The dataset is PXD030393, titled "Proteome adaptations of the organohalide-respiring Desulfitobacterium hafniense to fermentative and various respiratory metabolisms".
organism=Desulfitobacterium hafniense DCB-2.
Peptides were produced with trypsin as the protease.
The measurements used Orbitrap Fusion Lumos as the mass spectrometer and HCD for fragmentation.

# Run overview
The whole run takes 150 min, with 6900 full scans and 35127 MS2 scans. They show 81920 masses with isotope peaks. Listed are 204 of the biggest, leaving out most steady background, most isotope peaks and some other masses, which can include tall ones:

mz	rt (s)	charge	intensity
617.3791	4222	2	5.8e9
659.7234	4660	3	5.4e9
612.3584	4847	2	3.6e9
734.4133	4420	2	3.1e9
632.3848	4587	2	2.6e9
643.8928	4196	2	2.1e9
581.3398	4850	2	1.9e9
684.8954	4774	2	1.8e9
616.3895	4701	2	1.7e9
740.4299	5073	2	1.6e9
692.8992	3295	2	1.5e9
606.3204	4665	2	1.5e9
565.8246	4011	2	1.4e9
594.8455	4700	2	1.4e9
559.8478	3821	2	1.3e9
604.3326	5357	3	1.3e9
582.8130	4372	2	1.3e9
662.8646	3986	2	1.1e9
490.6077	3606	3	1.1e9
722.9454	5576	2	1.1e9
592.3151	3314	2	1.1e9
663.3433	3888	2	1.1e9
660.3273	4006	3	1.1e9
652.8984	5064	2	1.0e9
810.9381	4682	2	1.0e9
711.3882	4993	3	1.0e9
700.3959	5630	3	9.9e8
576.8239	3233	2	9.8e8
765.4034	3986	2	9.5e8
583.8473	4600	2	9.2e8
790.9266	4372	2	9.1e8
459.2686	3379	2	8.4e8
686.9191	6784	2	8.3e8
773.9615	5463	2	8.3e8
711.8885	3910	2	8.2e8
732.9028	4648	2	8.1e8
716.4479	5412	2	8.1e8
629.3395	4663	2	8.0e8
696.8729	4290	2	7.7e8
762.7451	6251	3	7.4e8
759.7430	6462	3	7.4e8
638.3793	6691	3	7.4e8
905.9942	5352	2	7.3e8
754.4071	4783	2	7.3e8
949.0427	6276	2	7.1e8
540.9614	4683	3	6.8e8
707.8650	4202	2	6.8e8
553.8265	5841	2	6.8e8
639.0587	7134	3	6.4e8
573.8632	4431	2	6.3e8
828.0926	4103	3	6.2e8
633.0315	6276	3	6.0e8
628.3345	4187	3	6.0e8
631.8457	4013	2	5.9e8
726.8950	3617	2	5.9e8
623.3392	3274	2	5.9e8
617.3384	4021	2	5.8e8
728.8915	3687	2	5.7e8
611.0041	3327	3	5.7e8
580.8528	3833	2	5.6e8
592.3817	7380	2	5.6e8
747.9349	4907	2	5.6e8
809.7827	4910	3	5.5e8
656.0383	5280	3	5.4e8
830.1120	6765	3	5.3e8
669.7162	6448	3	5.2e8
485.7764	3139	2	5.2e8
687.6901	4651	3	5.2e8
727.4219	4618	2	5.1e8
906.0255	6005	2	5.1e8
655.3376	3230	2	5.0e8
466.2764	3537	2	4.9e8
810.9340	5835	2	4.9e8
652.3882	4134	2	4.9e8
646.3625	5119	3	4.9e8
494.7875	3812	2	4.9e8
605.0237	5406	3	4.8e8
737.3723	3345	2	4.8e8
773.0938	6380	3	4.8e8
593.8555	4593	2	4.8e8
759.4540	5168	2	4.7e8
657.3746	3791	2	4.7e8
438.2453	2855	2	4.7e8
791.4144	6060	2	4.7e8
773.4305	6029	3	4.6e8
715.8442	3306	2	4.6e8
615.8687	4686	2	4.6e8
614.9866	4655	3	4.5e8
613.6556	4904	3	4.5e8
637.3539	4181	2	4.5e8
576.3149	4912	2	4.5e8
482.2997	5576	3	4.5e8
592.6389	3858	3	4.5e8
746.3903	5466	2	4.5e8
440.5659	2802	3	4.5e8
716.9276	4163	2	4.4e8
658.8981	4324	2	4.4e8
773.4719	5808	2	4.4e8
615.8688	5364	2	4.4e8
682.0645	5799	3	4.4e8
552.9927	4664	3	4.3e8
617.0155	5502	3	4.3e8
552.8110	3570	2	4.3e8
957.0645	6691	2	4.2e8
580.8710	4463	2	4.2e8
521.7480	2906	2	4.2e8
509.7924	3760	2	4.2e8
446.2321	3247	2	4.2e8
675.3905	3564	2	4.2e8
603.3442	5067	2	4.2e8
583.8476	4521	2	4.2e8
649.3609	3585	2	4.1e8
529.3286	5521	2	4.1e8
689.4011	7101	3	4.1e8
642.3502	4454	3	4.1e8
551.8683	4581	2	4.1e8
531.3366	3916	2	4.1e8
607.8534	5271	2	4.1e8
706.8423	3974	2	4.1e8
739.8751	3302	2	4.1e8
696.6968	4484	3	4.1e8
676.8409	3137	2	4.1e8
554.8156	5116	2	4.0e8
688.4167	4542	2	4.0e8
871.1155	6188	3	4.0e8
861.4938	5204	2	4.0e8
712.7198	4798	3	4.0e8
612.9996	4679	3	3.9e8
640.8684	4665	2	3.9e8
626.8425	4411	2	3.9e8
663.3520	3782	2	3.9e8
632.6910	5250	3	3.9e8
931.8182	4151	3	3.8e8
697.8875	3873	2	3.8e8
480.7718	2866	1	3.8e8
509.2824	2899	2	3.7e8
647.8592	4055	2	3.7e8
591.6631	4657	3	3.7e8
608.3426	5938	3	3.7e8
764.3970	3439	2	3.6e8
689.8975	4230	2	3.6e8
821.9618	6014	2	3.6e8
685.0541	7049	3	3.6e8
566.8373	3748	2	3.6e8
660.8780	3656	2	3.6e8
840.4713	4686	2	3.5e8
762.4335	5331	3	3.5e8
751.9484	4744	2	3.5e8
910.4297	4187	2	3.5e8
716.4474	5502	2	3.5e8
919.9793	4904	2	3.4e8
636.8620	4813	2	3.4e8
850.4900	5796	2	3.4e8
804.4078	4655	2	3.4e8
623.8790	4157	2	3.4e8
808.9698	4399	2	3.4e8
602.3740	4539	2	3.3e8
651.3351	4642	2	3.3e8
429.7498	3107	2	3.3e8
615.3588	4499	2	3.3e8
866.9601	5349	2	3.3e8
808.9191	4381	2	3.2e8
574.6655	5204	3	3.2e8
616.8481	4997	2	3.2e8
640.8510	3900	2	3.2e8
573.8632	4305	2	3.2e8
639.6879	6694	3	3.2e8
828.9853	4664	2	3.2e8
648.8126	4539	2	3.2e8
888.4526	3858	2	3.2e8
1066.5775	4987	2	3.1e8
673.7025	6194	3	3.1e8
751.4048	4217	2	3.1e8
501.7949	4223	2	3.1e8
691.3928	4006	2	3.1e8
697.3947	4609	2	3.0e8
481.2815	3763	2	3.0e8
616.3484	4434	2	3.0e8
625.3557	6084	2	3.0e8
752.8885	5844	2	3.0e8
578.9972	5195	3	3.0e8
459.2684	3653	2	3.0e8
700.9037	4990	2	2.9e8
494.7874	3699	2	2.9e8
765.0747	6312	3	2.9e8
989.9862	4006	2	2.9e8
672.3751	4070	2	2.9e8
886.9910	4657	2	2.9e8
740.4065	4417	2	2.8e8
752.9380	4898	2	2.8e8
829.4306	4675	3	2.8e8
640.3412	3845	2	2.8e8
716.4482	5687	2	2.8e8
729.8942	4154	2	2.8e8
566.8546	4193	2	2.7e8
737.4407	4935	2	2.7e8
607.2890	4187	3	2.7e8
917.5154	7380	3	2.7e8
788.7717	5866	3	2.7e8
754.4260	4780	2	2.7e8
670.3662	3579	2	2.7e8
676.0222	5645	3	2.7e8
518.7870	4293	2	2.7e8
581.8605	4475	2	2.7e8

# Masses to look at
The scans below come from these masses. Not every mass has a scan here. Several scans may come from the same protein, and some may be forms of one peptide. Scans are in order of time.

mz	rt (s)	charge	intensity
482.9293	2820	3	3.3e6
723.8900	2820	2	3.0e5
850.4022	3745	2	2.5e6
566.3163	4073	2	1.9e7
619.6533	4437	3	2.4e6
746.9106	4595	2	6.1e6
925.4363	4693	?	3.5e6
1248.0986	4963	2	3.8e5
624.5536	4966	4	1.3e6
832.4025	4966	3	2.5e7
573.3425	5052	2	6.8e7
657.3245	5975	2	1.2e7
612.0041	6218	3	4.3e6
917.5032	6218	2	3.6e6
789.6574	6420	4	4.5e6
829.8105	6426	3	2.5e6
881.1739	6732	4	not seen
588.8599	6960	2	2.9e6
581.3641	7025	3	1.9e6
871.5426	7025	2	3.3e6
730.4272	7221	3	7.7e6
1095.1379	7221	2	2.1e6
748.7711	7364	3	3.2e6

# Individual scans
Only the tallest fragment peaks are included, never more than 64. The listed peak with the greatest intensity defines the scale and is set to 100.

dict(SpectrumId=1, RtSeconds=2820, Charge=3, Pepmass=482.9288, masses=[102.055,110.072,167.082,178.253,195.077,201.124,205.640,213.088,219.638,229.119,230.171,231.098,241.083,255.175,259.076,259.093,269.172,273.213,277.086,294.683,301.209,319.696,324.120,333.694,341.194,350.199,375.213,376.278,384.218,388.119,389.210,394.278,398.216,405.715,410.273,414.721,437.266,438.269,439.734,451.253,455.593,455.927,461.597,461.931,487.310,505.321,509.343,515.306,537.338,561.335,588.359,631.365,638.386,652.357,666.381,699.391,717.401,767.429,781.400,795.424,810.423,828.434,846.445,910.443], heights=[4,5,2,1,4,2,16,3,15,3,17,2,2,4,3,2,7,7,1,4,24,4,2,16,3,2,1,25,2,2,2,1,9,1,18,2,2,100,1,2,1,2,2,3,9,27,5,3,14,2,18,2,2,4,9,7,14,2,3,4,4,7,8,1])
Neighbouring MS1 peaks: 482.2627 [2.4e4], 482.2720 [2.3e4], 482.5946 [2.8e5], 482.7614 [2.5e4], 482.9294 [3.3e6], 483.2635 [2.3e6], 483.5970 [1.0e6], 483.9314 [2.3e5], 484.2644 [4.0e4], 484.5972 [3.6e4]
Matched peaks:
102.055: Imm-E
110.072: Imm-H
201.124: int. VE-CO
219.638: b2^2
229.119: int. VE
230.171: cleaved tag
231.098: int. EE-CO
241.083: int. EE-H2O
259.076: int. EM[+15.9949]-H2O
259.093: int. EE
269.172: b3^2
273.213: a1
277.086: int. EM[+15.9949]
301.209: b1
333.694: b4^2
376.278: y1
389.210: b5-H2O^2
398.216: b5^2
410.273: a2
438.269: b2
461.597: parent-CH4SO^3
461.931: parent-CH4SO^3 iso1
487.310: y2-H2O
505.321: y2
509.343: a3
537.338: b3
588.359: y3-CH4SO
638.386: a4
652.357: y3
666.381: b4
717.401: y4-CH4SO
767.429: a5
781.400: y4
795.424: b5
846.445: y5-CH4SO
910.443: y5
Leading candidate: [+229.1629]-AHVEEM[+15.9949]EK[+229.1629] [confident, 99%]
Source protein: DNA gyrase subunit A (gyrA, B8FXX1)

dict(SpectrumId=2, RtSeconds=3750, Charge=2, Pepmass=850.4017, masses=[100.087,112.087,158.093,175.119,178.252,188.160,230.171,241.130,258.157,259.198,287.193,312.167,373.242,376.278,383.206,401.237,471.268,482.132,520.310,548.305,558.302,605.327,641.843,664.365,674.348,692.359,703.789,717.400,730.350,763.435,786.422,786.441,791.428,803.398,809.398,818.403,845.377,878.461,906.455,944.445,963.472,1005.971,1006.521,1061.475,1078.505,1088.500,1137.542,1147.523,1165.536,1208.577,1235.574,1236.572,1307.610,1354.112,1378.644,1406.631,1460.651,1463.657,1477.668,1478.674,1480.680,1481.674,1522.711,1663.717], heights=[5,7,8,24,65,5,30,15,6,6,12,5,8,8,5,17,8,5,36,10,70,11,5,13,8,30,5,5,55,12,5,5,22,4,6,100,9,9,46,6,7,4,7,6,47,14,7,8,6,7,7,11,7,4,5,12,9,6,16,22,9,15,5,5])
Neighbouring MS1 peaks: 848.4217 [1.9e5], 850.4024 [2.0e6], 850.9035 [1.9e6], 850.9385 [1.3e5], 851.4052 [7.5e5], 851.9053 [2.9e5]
Matched peaks:
112.087: Imm-R-NH3
158.093: y1-NH3
175.119: y1
230.171: cleaved tag
258.157: y2-CH4SO
259.198: a1
287.193: b1
373.242: a2
401.237: b2
471.268: y5-CH4SO
520.310: a3
548.305: b3
558.302: y6-CH4SO
605.327: b4
664.365: a5
674.348: b5-H2O
692.359: b5
730.350: y8-CH4SO
763.435: a6
791.428: b6
818.403: parent-CH4SO^2
845.377: y9-CH4SO
878.461: a7
906.455: b7
944.445: y10-CH4SO
963.472: b8
1061.475: b9-NH3
1078.505: b9
1088.500: y12-CH4SO
1137.542: a10
1147.523: b10-H2O
1165.536: b10
1208.577: a11
1235.574: y13-CH4SO
1236.572: b11
1307.610: b12
1378.644: b13
Leading candidate: [+229.1629]-GNFGSVDGDSAAAM[+15.9949]R [confident, 99%]
Source protein: DNA gyrase subunit A (gyrA, B8FXX1)

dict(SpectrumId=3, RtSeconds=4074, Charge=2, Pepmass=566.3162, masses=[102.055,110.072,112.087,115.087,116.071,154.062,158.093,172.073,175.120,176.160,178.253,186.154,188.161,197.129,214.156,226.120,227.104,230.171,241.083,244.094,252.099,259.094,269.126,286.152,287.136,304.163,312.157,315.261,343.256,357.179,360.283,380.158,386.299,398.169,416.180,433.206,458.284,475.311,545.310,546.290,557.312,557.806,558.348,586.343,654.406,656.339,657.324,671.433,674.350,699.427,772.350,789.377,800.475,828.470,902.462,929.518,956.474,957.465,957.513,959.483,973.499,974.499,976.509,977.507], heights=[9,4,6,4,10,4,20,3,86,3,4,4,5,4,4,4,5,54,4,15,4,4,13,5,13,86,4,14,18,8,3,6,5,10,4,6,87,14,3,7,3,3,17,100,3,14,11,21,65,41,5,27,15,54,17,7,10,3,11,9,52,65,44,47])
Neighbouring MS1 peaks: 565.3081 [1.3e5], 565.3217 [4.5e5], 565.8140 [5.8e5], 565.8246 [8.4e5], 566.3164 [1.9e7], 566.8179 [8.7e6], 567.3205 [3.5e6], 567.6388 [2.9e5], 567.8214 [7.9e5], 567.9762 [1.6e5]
Matched peaks:
102.055: Imm-E
112.087: Imm-R-NH3
158.093: y1-NH3
175.120: y1
230.171: cleaved tag
241.083: int. EE-H2O
244.094: int. DQ
259.094: int. EE
286.152: y2-H2O
287.136: y2-NH3
304.163: y2
315.261: a1
343.256: b1
357.179: int. DQI
416.180: y3-NH3
433.206: y3
458.284: b2
546.290: y4
557.312: parent-H2O^2
557.806: parent-NH3^2
558.348: a3
586.343: b3
656.339: y5-H2O
657.324: y5-NH3
671.433: a4
674.350: y5
699.427: b4
772.350: y6-NH3
789.377: y6
800.475: a5
828.470: b5
929.518: a6
957.513: b6
Leading candidate: [+229.1629]-LDQIEER [confident, 99%]
Source protein: DNA repair protein RecN (Dhaf_3483, B8FQ40)

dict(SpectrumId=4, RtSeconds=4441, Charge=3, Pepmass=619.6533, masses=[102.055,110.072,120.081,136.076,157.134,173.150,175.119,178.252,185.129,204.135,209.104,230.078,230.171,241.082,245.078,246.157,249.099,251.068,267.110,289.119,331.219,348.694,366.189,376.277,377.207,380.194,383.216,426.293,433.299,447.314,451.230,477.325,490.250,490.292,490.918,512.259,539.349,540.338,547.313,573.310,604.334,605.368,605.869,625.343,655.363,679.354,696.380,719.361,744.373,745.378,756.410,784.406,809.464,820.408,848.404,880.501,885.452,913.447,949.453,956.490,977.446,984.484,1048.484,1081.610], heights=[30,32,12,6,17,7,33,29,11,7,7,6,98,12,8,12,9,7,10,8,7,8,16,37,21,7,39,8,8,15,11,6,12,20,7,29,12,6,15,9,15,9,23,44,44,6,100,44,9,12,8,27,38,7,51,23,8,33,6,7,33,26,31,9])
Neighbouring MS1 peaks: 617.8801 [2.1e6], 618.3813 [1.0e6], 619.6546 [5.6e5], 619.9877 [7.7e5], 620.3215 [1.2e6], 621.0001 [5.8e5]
Matched peaks:
102.055: Imm-E
110.072: Imm-H
157.134: int. AI-CO
175.119: y1
185.129: int. AI
209.104: int. HA
230.078: int. GGD
230.171: cleaved tag
245.078: int. DE
246.157: y2
249.099: int. EH-H2O
267.110: int. EH
348.694: y6^2
366.189: y3-NH3
377.207: b1
380.194: int. LEH
383.216: y3
426.293: b2-CH4SO
451.230: int. ALEH
490.292: b2
512.259: y4
540.338: b4-CH4SO
547.313: b3
604.334: b4
625.343: y5
655.363: b5-CH4SO
679.354: y6-NH3
696.380: y6
719.361: b5
784.406: b6-CH4SO
809.464: y7
820.408: a6
848.404: b6
880.501: y8
913.447: b7-CH4SO
949.453: a7
977.446: b7
984.484: b8-CH4SO
1048.484: b8
Leading candidate: [+229.1629]-M[+15.9949]LGGDEEAIALEHAR [confident, 99%]
Source protein: DNA repair protein RecN (Dhaf_3483, B8FQ40)

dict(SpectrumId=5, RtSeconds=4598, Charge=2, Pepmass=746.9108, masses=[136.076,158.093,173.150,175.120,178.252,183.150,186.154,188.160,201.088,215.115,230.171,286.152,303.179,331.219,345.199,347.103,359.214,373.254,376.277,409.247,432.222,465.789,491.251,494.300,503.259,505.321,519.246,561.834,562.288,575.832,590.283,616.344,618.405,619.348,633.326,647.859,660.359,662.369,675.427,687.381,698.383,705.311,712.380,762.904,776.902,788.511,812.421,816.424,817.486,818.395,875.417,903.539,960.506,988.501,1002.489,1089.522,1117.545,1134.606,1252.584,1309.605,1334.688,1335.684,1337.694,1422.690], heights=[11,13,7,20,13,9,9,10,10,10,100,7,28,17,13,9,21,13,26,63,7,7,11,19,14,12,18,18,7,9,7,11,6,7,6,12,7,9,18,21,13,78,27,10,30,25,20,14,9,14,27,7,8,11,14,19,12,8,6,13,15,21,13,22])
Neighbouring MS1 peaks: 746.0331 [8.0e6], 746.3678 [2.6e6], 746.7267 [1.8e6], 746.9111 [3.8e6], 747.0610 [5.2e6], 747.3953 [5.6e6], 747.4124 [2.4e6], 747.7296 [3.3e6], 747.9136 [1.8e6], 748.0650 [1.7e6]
Matched peaks:
230.171: cleaved tag
331.219: a1
347.103: int. C[+57.0215]AD
359.214: b1
376.277: y1
491.251: a2
505.321: y2
519.246: b2
562.288: a3
590.283: b3
618.405: y3
675.427: y4
705.311: b4
788.511: y5
818.395: b5
875.417: b6
903.539: y6
960.506: a7
988.501: b7
1117.545: b8
1134.606: y8
Leading candidate: [+229.1629]-EC[+57.0215]ADLGLEK[+229.1629] [confident, 99%]
Source protein: DNA repair protein RecN (Dhaf_3483, B8FQ40)

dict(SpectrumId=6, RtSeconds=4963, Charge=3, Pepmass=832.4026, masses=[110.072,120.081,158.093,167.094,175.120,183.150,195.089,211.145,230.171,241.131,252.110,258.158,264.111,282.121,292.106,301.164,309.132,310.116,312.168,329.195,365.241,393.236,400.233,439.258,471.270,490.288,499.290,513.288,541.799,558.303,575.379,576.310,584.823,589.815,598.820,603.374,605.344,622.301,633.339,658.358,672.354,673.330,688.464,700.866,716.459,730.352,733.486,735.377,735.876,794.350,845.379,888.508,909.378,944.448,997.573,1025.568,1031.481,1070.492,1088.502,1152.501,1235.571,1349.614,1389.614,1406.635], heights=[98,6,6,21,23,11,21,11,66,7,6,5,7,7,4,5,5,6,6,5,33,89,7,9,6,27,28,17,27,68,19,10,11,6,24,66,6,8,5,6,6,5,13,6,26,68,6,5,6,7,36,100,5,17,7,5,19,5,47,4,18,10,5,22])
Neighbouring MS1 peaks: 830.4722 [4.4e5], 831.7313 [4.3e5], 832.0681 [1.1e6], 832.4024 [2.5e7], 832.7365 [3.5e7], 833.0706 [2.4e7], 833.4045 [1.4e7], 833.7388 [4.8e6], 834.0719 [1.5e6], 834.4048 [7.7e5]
Matched peaks:
110.072: Imm-H
120.081: Imm-F
158.093: y1-NH3
167.094: int. GH-CO
175.120: y1
183.150: int. PL-CO
195.089: int. GH
211.145: int. PL
230.171: cleaved tag
252.110: int. GHG
258.158: y2-CH4SO
309.132: int. HGN
310.116: int. DGH
329.195: y3-CH4SO
365.241: a1
393.236: b1
400.233: y4-CH4SO
439.258: int. PLID
471.270: y5-CH4SO
490.288: b2
513.288: b7^2
541.799: b8^2
558.303: y6-CH4SO
575.379: a3
589.815: b9-H2O^2
598.820: b9^2
603.374: b3
622.301: y6
633.339: int. PLIDGH
672.354: b10^2
673.330: y7-CH4SO
688.464: a4
700.866: b11^2
716.459: b4
730.352: y8-CH4SO
735.377: b12-H2O^2
735.876: b12-NH3^2
794.350: y8
845.379: y9-CH4SO
888.508: b6
909.378: y9
944.448: y10-CH4SO
997.573: a7
1025.568: b7
1031.481: y11-CH4SO
1088.502: y12-CH4SO
1152.501: y12
1235.571: y13-CH4SO
1349.614: y14-CH4SO
1406.635: y15-CH4SO
Leading candidate: [+229.1629]-YPLIDGHGNFGSVDGDSAAAM[+15.9949]R [confident, 99%]
Source protein: DNA gyrase subunit A (gyrA, B8FXX1)

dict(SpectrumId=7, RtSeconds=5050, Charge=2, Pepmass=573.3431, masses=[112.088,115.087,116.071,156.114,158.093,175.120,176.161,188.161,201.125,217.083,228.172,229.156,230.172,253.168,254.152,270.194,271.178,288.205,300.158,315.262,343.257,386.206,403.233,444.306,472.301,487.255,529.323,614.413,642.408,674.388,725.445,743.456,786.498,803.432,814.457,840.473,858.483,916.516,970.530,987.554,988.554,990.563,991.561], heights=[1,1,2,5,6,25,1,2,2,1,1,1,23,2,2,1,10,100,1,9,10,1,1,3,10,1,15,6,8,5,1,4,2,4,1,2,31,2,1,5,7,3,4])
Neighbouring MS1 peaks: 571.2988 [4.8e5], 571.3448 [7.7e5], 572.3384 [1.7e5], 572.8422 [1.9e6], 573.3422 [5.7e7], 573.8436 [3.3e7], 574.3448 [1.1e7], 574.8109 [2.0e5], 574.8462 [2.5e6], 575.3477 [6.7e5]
Matched peaks:
112.088: Imm-R-NH3
158.093: y1-NH3
175.120: y1
217.083: int. TD
230.172: cleaved tag
270.194: y2-H2O
271.178: y2-NH3
288.205: y2
300.158: int. EGI
315.262: a1
343.257: b1
386.206: y3-NH3
403.233: y3
444.306: a2
472.301: b2
487.255: y4-NH3
529.323: b3
614.413: a4
642.408: b4
674.388: y6
725.445: b5-H2O
743.456: b5
803.432: y7
840.473: b6-H2O
858.483: b6
Leading candidate: [+229.1629]-IEGITDLR [confident, 99%]
Source protein: DNA gyrase subunit A (gyrA, B8FXX1)

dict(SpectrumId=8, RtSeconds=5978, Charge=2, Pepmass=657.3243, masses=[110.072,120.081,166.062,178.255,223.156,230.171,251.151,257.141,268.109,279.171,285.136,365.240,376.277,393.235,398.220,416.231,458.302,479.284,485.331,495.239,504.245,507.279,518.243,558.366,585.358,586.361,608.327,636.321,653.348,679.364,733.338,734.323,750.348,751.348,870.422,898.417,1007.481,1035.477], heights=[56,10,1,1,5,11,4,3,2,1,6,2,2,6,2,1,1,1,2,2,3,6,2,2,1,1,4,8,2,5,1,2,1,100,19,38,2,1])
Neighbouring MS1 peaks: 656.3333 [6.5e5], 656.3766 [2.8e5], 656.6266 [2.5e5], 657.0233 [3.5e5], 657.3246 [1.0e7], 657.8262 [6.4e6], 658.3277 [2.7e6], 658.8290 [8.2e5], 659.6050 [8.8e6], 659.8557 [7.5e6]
Matched peaks:
110.072: Imm-H
120.081: Imm-F
223.156: int. HL-CO
230.171: cleaved tag
251.151: int. HL
257.141: int. FH-CO
279.171: y2
285.136: int. FH
365.240: a1
393.235: b1
398.220: y3-H2O
416.231: y3
479.284: a2
507.279: b2
518.243: b6^2
608.327: a3
636.321: b3
733.338: b4-H2O
734.323: b4-NH3
751.348: b4
870.422: a5
898.417: b5
1007.481: a6
1035.477: b6
Leading candidate: [+229.1629]-YNEDFHLF [confident, 99%]
Source protein: DNA gyrase subunit A (gyrA, B8FXX1)

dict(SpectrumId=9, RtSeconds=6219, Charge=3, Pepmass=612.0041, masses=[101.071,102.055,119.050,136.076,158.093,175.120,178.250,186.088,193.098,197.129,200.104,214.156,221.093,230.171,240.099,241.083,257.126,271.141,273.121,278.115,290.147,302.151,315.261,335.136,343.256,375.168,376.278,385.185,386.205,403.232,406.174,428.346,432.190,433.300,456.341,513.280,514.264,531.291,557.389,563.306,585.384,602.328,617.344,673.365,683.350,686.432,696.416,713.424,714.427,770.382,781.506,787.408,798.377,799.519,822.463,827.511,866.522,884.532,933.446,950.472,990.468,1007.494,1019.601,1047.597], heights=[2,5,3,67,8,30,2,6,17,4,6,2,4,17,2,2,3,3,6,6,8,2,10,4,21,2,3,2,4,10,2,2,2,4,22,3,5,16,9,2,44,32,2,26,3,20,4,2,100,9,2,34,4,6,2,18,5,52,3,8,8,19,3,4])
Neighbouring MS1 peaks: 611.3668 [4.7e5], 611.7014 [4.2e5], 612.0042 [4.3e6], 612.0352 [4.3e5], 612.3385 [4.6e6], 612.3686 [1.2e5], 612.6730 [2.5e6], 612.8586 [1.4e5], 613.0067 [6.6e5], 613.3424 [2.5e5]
Matched peaks:
101.071: Imm-Q
102.055: Imm-E
136.076: Imm-Y
158.093: y1-NH3
175.120: y1
186.088: int. NA
193.098: int. GY-CO
200.104: int. AQ
221.093: int. GY
230.171: cleaved tag
257.126: int. NAA
271.141: int. AAQ
273.121: y2-NH3
278.115: int. YN
290.147: y2
315.261: a1
335.136: int. GYN
343.256: b1
385.185: int. NAAQ
386.205: y3-NH3
403.232: y3
406.174: int. GYNA
428.346: a2
456.341: b2
513.280: y4-H2O
514.264: y4-NH3
531.291: y4
557.389: a3
585.384: b3
602.328: y5
673.365: y6
686.432: a4
696.416: b4-H2O
714.427: b4
770.382: y7-NH3
787.408: y7
799.519: a5
827.511: b5
866.522: b6-H2O
884.532: b6
933.446: y8-NH3
950.472: y8
990.468: y9-NH3
1007.494: y9
1019.601: a7
1047.597: b7
Leading candidate: [+229.1629]-ILEEIGYNAAQIDR [confident, 99%]
Source protein: Metal dependent phosphohydrolase (Dhaf_1260, B8G1A2)

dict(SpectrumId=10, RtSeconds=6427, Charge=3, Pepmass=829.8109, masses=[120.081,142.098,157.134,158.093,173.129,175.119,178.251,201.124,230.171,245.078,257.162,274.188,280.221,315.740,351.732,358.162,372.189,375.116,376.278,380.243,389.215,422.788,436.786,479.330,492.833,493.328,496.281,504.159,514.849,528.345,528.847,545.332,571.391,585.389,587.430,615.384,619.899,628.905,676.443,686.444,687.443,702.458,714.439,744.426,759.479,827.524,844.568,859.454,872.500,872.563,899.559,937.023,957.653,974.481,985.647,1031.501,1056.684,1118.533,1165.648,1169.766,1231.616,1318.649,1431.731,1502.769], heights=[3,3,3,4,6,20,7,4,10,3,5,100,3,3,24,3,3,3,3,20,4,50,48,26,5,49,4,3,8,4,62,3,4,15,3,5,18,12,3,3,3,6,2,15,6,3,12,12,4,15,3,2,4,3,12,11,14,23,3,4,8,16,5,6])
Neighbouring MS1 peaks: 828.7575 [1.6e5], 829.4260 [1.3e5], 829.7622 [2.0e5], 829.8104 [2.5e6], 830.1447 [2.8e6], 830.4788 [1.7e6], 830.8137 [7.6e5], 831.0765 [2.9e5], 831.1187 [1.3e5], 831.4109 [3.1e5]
Matched peaks:
158.093: y1-NH3
173.129: int. IS-CO
175.119: y1
201.124: int. IS
230.171: cleaved tag
245.078: int. DE
257.162: y2-NH3
274.188: y2
351.732: b2^2
358.162: int. DEL
372.189: y3-NH3
375.116: int. SGDD
380.243: b3^2
389.215: y3
436.786: b4^2
493.328: b5^2
528.847: b6^2
585.389: b7^2
587.430: b1
615.384: y5
619.899: b8-H2O^2
628.905: b8^2
676.443: b9-H2O^2
702.458: b2
744.426: y6
759.479: b3
844.568: a4
859.454: y7
872.500: b13^2
872.563: b4
937.023: b14^2
957.653: a5
974.481: y8
985.647: b5
1031.501: y9
1056.684: b6
1118.533: y10
1169.766: b7
1231.616: y11
1318.649: y12
1431.731: y13
1502.769: y14
Leading candidate: [+229.1629]-K[+229.1629]DGLIAISLSGDDELIDVR [confident, 99%]
Source protein: DNA gyrase subunit A (gyrA, B8FXX1)

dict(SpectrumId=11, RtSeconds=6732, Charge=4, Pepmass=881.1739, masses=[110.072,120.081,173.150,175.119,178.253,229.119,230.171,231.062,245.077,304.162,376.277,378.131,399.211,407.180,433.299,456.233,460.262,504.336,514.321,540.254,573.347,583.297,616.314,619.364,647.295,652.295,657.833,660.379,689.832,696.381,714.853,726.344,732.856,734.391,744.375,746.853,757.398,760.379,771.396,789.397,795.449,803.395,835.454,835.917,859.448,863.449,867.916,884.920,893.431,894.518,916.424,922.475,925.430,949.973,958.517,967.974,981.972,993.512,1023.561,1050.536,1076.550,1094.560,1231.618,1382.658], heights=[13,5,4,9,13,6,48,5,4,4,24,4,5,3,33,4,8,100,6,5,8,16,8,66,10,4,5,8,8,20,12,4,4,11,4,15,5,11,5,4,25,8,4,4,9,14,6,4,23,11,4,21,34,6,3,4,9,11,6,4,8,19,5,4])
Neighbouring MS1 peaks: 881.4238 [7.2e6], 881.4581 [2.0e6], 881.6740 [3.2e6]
Matched peaks:
110.072: Imm-H
120.081: Imm-F
175.119: y1
230.171: cleaved tag
399.211: y3
460.262: b2
573.347: b3
583.297: y5-CH4SO
616.314: b9^2
647.295: y5
660.379: b4
689.832: b10^2
696.381: y6-CH4SO
746.853: b11^2
760.379: y6
795.449: y7-CH4SO
803.395: b12^2
859.448: y7
867.916: b13^2
894.518: y8-CH4SO
916.424: b14-H2O^2
922.475: b6
925.430: b14^2
958.517: y8
981.972: b15^2
993.512: b7
1023.561: y9-CH4SO
1076.550: b8-H2O
1094.560: b8
1231.618: b9
1382.658: y12-CH4SO
Leading candidate: [+229.1629]-TEISFDATHM[+15.9949]NIEDLIDDEEVVITM[+15.9949]SHR [confident, 99%]
Source protein: DNA gyrase subunit A (gyrA, B8FXX1)

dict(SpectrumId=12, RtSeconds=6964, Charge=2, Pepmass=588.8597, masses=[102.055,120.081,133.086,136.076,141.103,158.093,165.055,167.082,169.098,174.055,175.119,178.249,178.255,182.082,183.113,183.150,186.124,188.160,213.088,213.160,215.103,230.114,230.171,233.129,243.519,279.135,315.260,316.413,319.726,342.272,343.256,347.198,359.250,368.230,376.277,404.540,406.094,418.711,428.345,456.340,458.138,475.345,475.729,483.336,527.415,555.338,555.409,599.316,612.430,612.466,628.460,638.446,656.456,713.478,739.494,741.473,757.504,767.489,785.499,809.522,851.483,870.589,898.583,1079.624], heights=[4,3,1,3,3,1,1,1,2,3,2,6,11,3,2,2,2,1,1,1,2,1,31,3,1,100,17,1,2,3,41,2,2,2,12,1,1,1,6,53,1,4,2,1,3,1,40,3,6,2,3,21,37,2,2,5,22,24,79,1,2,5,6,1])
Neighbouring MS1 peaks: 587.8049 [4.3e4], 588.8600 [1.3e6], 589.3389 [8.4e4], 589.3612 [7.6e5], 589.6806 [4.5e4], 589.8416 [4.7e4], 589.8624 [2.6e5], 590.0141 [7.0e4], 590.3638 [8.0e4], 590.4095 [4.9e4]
Matched peaks:
102.055: Imm-E
136.076: Imm-Y
182.082: y1
213.160: int. IV
230.171: cleaved tag
279.135: y2
315.260: a1
343.256: b1
428.345: a2
456.340: b2
527.415: a3
555.409: b3
628.460: a4
638.446: b4-H2O
656.456: b4
757.504: a5
767.489: b5-H2O
785.499: b5
870.589: a6
898.583: b6
Leading candidate: [+229.1629]-IIVTEIPY [confident, 99%]
Source protein: DNA gyrase subunit A (gyrA, B8FXX1)

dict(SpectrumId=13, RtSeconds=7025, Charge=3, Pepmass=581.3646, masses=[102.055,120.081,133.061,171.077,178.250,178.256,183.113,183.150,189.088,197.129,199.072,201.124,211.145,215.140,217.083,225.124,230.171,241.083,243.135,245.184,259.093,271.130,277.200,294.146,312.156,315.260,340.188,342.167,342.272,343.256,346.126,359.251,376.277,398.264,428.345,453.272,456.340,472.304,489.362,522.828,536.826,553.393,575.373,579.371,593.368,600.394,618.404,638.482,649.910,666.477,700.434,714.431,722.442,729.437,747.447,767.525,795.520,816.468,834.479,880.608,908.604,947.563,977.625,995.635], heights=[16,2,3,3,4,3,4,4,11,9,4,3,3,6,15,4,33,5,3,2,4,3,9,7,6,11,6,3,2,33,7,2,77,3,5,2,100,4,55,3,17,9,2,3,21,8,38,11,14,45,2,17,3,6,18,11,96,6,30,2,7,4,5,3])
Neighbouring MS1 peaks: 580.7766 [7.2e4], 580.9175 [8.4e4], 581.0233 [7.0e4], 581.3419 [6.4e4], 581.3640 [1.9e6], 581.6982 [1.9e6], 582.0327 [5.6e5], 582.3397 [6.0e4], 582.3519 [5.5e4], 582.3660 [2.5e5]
Matched peaks:
102.055: Imm-E
183.113: int. IS-H2O
183.150: int. LP-CO
189.088: int. SE-CO
199.072: int. SE-H2O
201.124: int. IS
211.145: int. LP
215.140: int. IE-CO
217.083: int. SE
225.124: int. IE-H2O
230.171: cleaved tag
241.083: int. EE-H2O
243.135: int. IE
245.184: y2^2
259.093: int. EE
315.260: a1
340.188: int. PIE
343.256: b1
346.126: int. SEE
359.251: y1-NH3
376.277: y1
428.345: a2
453.272: int. LPIE
456.340: b2
489.362: y2
553.393: b3
600.394: y3-H2O
618.404: y3
638.482: a4
666.477: b4
729.437: y4-H2O
747.447: y4
767.525: a5
795.520: b5
816.468: y5-H2O
834.479: y5
880.608: a6
908.604: b6
947.563: y6
977.625: b7-H2O
995.635: b7
Leading candidate: [+229.1629]-ILPIEISEELK[+229.1629] [confident, 99%]
Source protein: DNA gyrase subunit A (gyrA, B8FXX1)

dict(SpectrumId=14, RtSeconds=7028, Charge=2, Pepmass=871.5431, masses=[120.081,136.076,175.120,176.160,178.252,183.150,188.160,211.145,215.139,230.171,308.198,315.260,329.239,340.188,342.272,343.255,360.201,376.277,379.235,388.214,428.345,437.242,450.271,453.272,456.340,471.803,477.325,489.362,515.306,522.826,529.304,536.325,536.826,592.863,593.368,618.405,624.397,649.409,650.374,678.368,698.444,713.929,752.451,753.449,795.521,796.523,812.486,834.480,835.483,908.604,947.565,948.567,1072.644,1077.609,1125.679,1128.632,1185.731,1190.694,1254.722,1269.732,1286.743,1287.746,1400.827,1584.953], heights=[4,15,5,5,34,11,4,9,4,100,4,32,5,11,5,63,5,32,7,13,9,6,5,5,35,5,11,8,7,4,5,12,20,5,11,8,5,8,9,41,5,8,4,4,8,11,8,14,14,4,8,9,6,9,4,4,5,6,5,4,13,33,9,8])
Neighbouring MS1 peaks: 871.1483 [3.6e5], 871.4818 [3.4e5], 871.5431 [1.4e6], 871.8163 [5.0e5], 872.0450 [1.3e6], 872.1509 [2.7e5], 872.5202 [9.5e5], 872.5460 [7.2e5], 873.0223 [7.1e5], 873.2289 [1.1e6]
Same neutral mass as scan 13, in a different charge state and at about the same time. The peaks in common include scan 13's b2, b5, b6, y1, y2, y3, y5 and y6.
Matched peaks:
230.171: cleaved tag
315.260: a1
340.188: int. PIE
343.255: b1
376.277: y1
428.345: a2
453.272: int. LPIE
456.340: b2
489.362: y2
618.405: y3
795.521: b5
834.480: y5
835.483: y5 iso1
908.604: b6
947.565: y6
948.567: y6 iso1
1286.743: y9
Leading candidate: [+229.1629]-ILPIEISEELK[+229.1629] [confident, 99%]
Source protein: DNA gyrase subunit A (gyrA, B8FXX1)

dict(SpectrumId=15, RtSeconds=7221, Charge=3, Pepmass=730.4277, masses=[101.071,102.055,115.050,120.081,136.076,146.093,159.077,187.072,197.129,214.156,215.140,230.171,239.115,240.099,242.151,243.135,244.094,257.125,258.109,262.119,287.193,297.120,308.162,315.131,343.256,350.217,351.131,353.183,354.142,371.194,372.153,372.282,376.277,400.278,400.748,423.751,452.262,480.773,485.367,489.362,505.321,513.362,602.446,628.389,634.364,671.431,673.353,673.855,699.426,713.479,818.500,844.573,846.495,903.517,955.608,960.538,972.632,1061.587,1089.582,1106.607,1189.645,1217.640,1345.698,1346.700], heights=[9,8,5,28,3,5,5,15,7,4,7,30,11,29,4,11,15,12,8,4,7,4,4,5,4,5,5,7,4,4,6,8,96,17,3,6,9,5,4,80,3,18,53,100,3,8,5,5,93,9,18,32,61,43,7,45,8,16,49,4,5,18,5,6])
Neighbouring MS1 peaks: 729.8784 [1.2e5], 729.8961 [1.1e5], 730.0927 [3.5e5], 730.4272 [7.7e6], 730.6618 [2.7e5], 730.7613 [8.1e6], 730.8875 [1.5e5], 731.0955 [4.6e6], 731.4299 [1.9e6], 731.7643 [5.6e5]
Matched peaks:
101.071: Imm-Q
102.055: Imm-E
115.050: int. GG
120.081: Imm-F
159.077: int. DA-CO
187.072: int. DA
214.156: int. QL-CO
215.140: int. LE-CO
230.171: cleaved tag
240.099: int. EQ-H2O
242.151: int. QL
243.135: int. LE
244.094: int. GGE
257.125: int. QQ
258.109: int. EQ
262.119: int. FGG
287.193: b1
297.120: int. GEQ-H2O
315.131: int. GEQ
353.183: int. QLE-H2O
371.194: int. QLE
372.153: int. GGEQ
372.282: a2
376.277: y1
400.278: b2
485.367: a3
489.362: y2
513.362: b3
602.446: y3
628.389: b4
671.431: a5
699.426: b5
713.479: y4-H2O
818.500: a6
844.573: y5
846.495: b6
903.517: b7
955.608: y6-NH3
960.538: b8
972.632: y6
1061.587: a9
1089.582: b9
1189.645: a10
1217.640: b10
1345.698: b11
1346.700: b11 iso1
Leading candidate: [+229.1629]-GLLDAFGGEQQLELLK[+229.1629] [confident, 99%]
Source protein: DNA repair protein RecN (Dhaf_3483, B8FQ40)

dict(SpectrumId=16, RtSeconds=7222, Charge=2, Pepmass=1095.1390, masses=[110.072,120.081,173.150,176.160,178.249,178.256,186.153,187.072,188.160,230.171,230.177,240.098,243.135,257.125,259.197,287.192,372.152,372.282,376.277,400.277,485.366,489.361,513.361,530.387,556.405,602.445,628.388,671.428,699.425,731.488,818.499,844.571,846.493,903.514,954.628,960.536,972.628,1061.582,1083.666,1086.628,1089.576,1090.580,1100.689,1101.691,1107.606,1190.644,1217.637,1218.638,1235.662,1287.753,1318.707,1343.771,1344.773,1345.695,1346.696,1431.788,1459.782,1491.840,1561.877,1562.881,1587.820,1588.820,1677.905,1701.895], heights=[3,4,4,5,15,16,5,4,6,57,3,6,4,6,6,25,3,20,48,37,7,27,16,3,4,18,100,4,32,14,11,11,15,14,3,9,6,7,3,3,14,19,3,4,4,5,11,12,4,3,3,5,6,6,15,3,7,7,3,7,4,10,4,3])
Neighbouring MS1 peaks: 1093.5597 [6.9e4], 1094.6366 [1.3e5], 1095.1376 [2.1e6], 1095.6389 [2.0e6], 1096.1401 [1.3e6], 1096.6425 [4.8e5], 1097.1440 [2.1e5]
Same neutral mass as scan 15, at another charge and at about the same time. Shared peaks include that scan's b9, b10, b11, y1, y2, y3, y5 and y6.
Matched peaks:
120.081: Imm-F
187.072: int. DA
230.171: cleaved tag
243.135: int. LE
257.125: int. QQ
259.197: a1
287.192: b1
372.152: int. GGEQ
372.282: a2
376.277: y1
400.277: b2
485.366: a3
489.361: y2
513.361: b3
602.445: y3
628.388: b4
671.428: a5
699.425: b5
731.488: y4
818.499: a6
844.571: y5
846.493: b6
903.514: b7
954.628: y6-H2O
960.536: b8
972.628: y6
1061.582: a9
1083.666: y7-NH3
1086.628: parent-NH3^2
1089.576: b9
1100.689: y7
1217.637: b10
1218.638: b10 iso1
1343.771: y10
1344.773: y10 iso1
1345.695: b11
1561.877: y12
1587.820: b13
Leading candidate: [+229.1629]-GLLDAFGGEQQLELLK[+229.1629] [confident, 99%]
Source protein: DNA repair protein RecN (Dhaf_3483, B8FQ40)

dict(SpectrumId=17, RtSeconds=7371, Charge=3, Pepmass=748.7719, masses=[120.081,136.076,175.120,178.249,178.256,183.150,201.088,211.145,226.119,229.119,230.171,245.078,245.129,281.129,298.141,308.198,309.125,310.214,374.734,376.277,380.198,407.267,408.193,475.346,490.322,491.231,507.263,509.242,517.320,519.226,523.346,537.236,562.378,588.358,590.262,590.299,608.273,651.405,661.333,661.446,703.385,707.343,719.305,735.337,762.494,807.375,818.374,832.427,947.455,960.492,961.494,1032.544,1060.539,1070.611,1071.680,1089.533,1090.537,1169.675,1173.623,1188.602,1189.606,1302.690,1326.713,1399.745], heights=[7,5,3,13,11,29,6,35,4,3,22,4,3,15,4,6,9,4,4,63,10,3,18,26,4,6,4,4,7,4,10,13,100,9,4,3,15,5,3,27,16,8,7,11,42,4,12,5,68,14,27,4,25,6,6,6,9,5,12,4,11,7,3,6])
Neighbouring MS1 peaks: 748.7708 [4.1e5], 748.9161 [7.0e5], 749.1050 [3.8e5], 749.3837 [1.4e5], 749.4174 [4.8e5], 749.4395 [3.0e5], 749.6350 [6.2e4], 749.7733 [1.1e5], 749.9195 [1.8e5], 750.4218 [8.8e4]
Matched peaks:
120.081: Imm-F
230.171: cleaved tag
374.734: y4^2
376.277: y1
517.320: b3
523.346: y2
588.358: b4
651.405: y3
703.385: b5
832.427: b6
947.455: b7
1032.544: a8
1060.539: b8
1071.680: y7
1173.623: b9
Leading candidate: [+229.1629]-SSLADEDLLPLLPQFK[+229.1629] [confident, 99%]
Source protein: Transcriptional regulator, Crp/Fnr family (Dhaf_3071, B8G033)

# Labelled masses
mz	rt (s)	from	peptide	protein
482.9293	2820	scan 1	[+229.1629]-AHVEEM[+15.9949]EK[+229.1629]	gyrA
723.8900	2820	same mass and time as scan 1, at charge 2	[+229.1629]-AHVEEM[+15.9949]EK[+229.1629]	gyrA
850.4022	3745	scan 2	[+229.1629]-GNFGSVDGDSAAAM[+15.9949]R	gyrA
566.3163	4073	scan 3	[+229.1629]-LDQIEER	DNA repair protein RecN (B8FQ40)
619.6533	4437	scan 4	[+229.1629]-M[+15.9949]LGGDEEAIALEHAR	DNA repair protein RecN (B8FQ40)
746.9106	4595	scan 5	[+229.1629]-EC[+57.0215]ADLGLEK[+229.1629]	DNA repair protein RecN (B8FQ40)
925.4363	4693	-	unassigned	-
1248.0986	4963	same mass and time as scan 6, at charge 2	[+229.1629]-YPLIDGHGNFGSVDGDSAAAM[+15.9949]R	gyrA
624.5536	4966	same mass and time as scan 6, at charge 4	[+229.1629]-YPLIDGHGNFGSVDGDSAAAM[+15.9949]R	gyrA
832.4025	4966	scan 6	[+229.1629]-YPLIDGHGNFGSVDGDSAAAM[+15.9949]R	gyrA
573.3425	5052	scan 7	[+229.1629]-IEGITDLR	gyrA
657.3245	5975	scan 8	[+229.1629]-YNEDFHLF	gyrA
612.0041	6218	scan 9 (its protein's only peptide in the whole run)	[+229.1629]-ILEEIGYNAAQIDR	Metal dependent phosphohydrolase (B8G1A2) (rests on one peptide)
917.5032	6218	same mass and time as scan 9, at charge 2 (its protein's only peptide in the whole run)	[+229.1629]-ILEEIGYNAAQIDR	Metal dependent phosphohydrolase (B8G1A2) (rests on one peptide)
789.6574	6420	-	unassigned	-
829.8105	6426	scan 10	[+229.1629]-K[+229.1629]DGLIAISLSGDDELIDVR	gyrA
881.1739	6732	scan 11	[+229.1629]-TEISFDATHM[+15.9949]NIEDLIDDEEVVITM[+15.9949]SHR	gyrA
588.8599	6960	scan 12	[+229.1629]-IIVTEIPY	gyrA
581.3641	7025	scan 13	[+229.1629]-ILPIEISEELK[+229.1629]	gyrA
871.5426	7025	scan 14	[+229.1629]-ILPIEISEELK[+229.1629]	gyrA
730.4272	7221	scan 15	[+229.1629]-GLLDAFGGEQQLELLK[+229.1629]	DNA repair protein RecN (B8FQ40)
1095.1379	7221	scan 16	[+229.1629]-GLLDAFGGEQQLELLK[+229.1629]	DNA repair protein RecN (B8FQ40)
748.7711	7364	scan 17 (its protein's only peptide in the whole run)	[+229.1629]-SSLADEDLLPLLPQFK[+229.1629]	Transcriptional regulator, Crp/Fnr family (B8G033) (rests on one peptide)

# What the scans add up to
- Scans 1, 2, 6, 7, 8, 10, 11, 12, 13 and 14: 9 peptides of DNA gyrase subunit A (gyrA, B8FXX1). These scans cover residues 10-20, 102-123, 248-255, 261-268, 288-295, 487-514, 609-616 and 637-655 of its 828 residues.
- Scans 3, 4, 5, 15 and 16: 4 peptides of DNA repair protein RecN (Dhaf_3483, B8FQ40). These scans cover residues 144-159, 301-307, 384-392 and 534-548 of its 555 residues.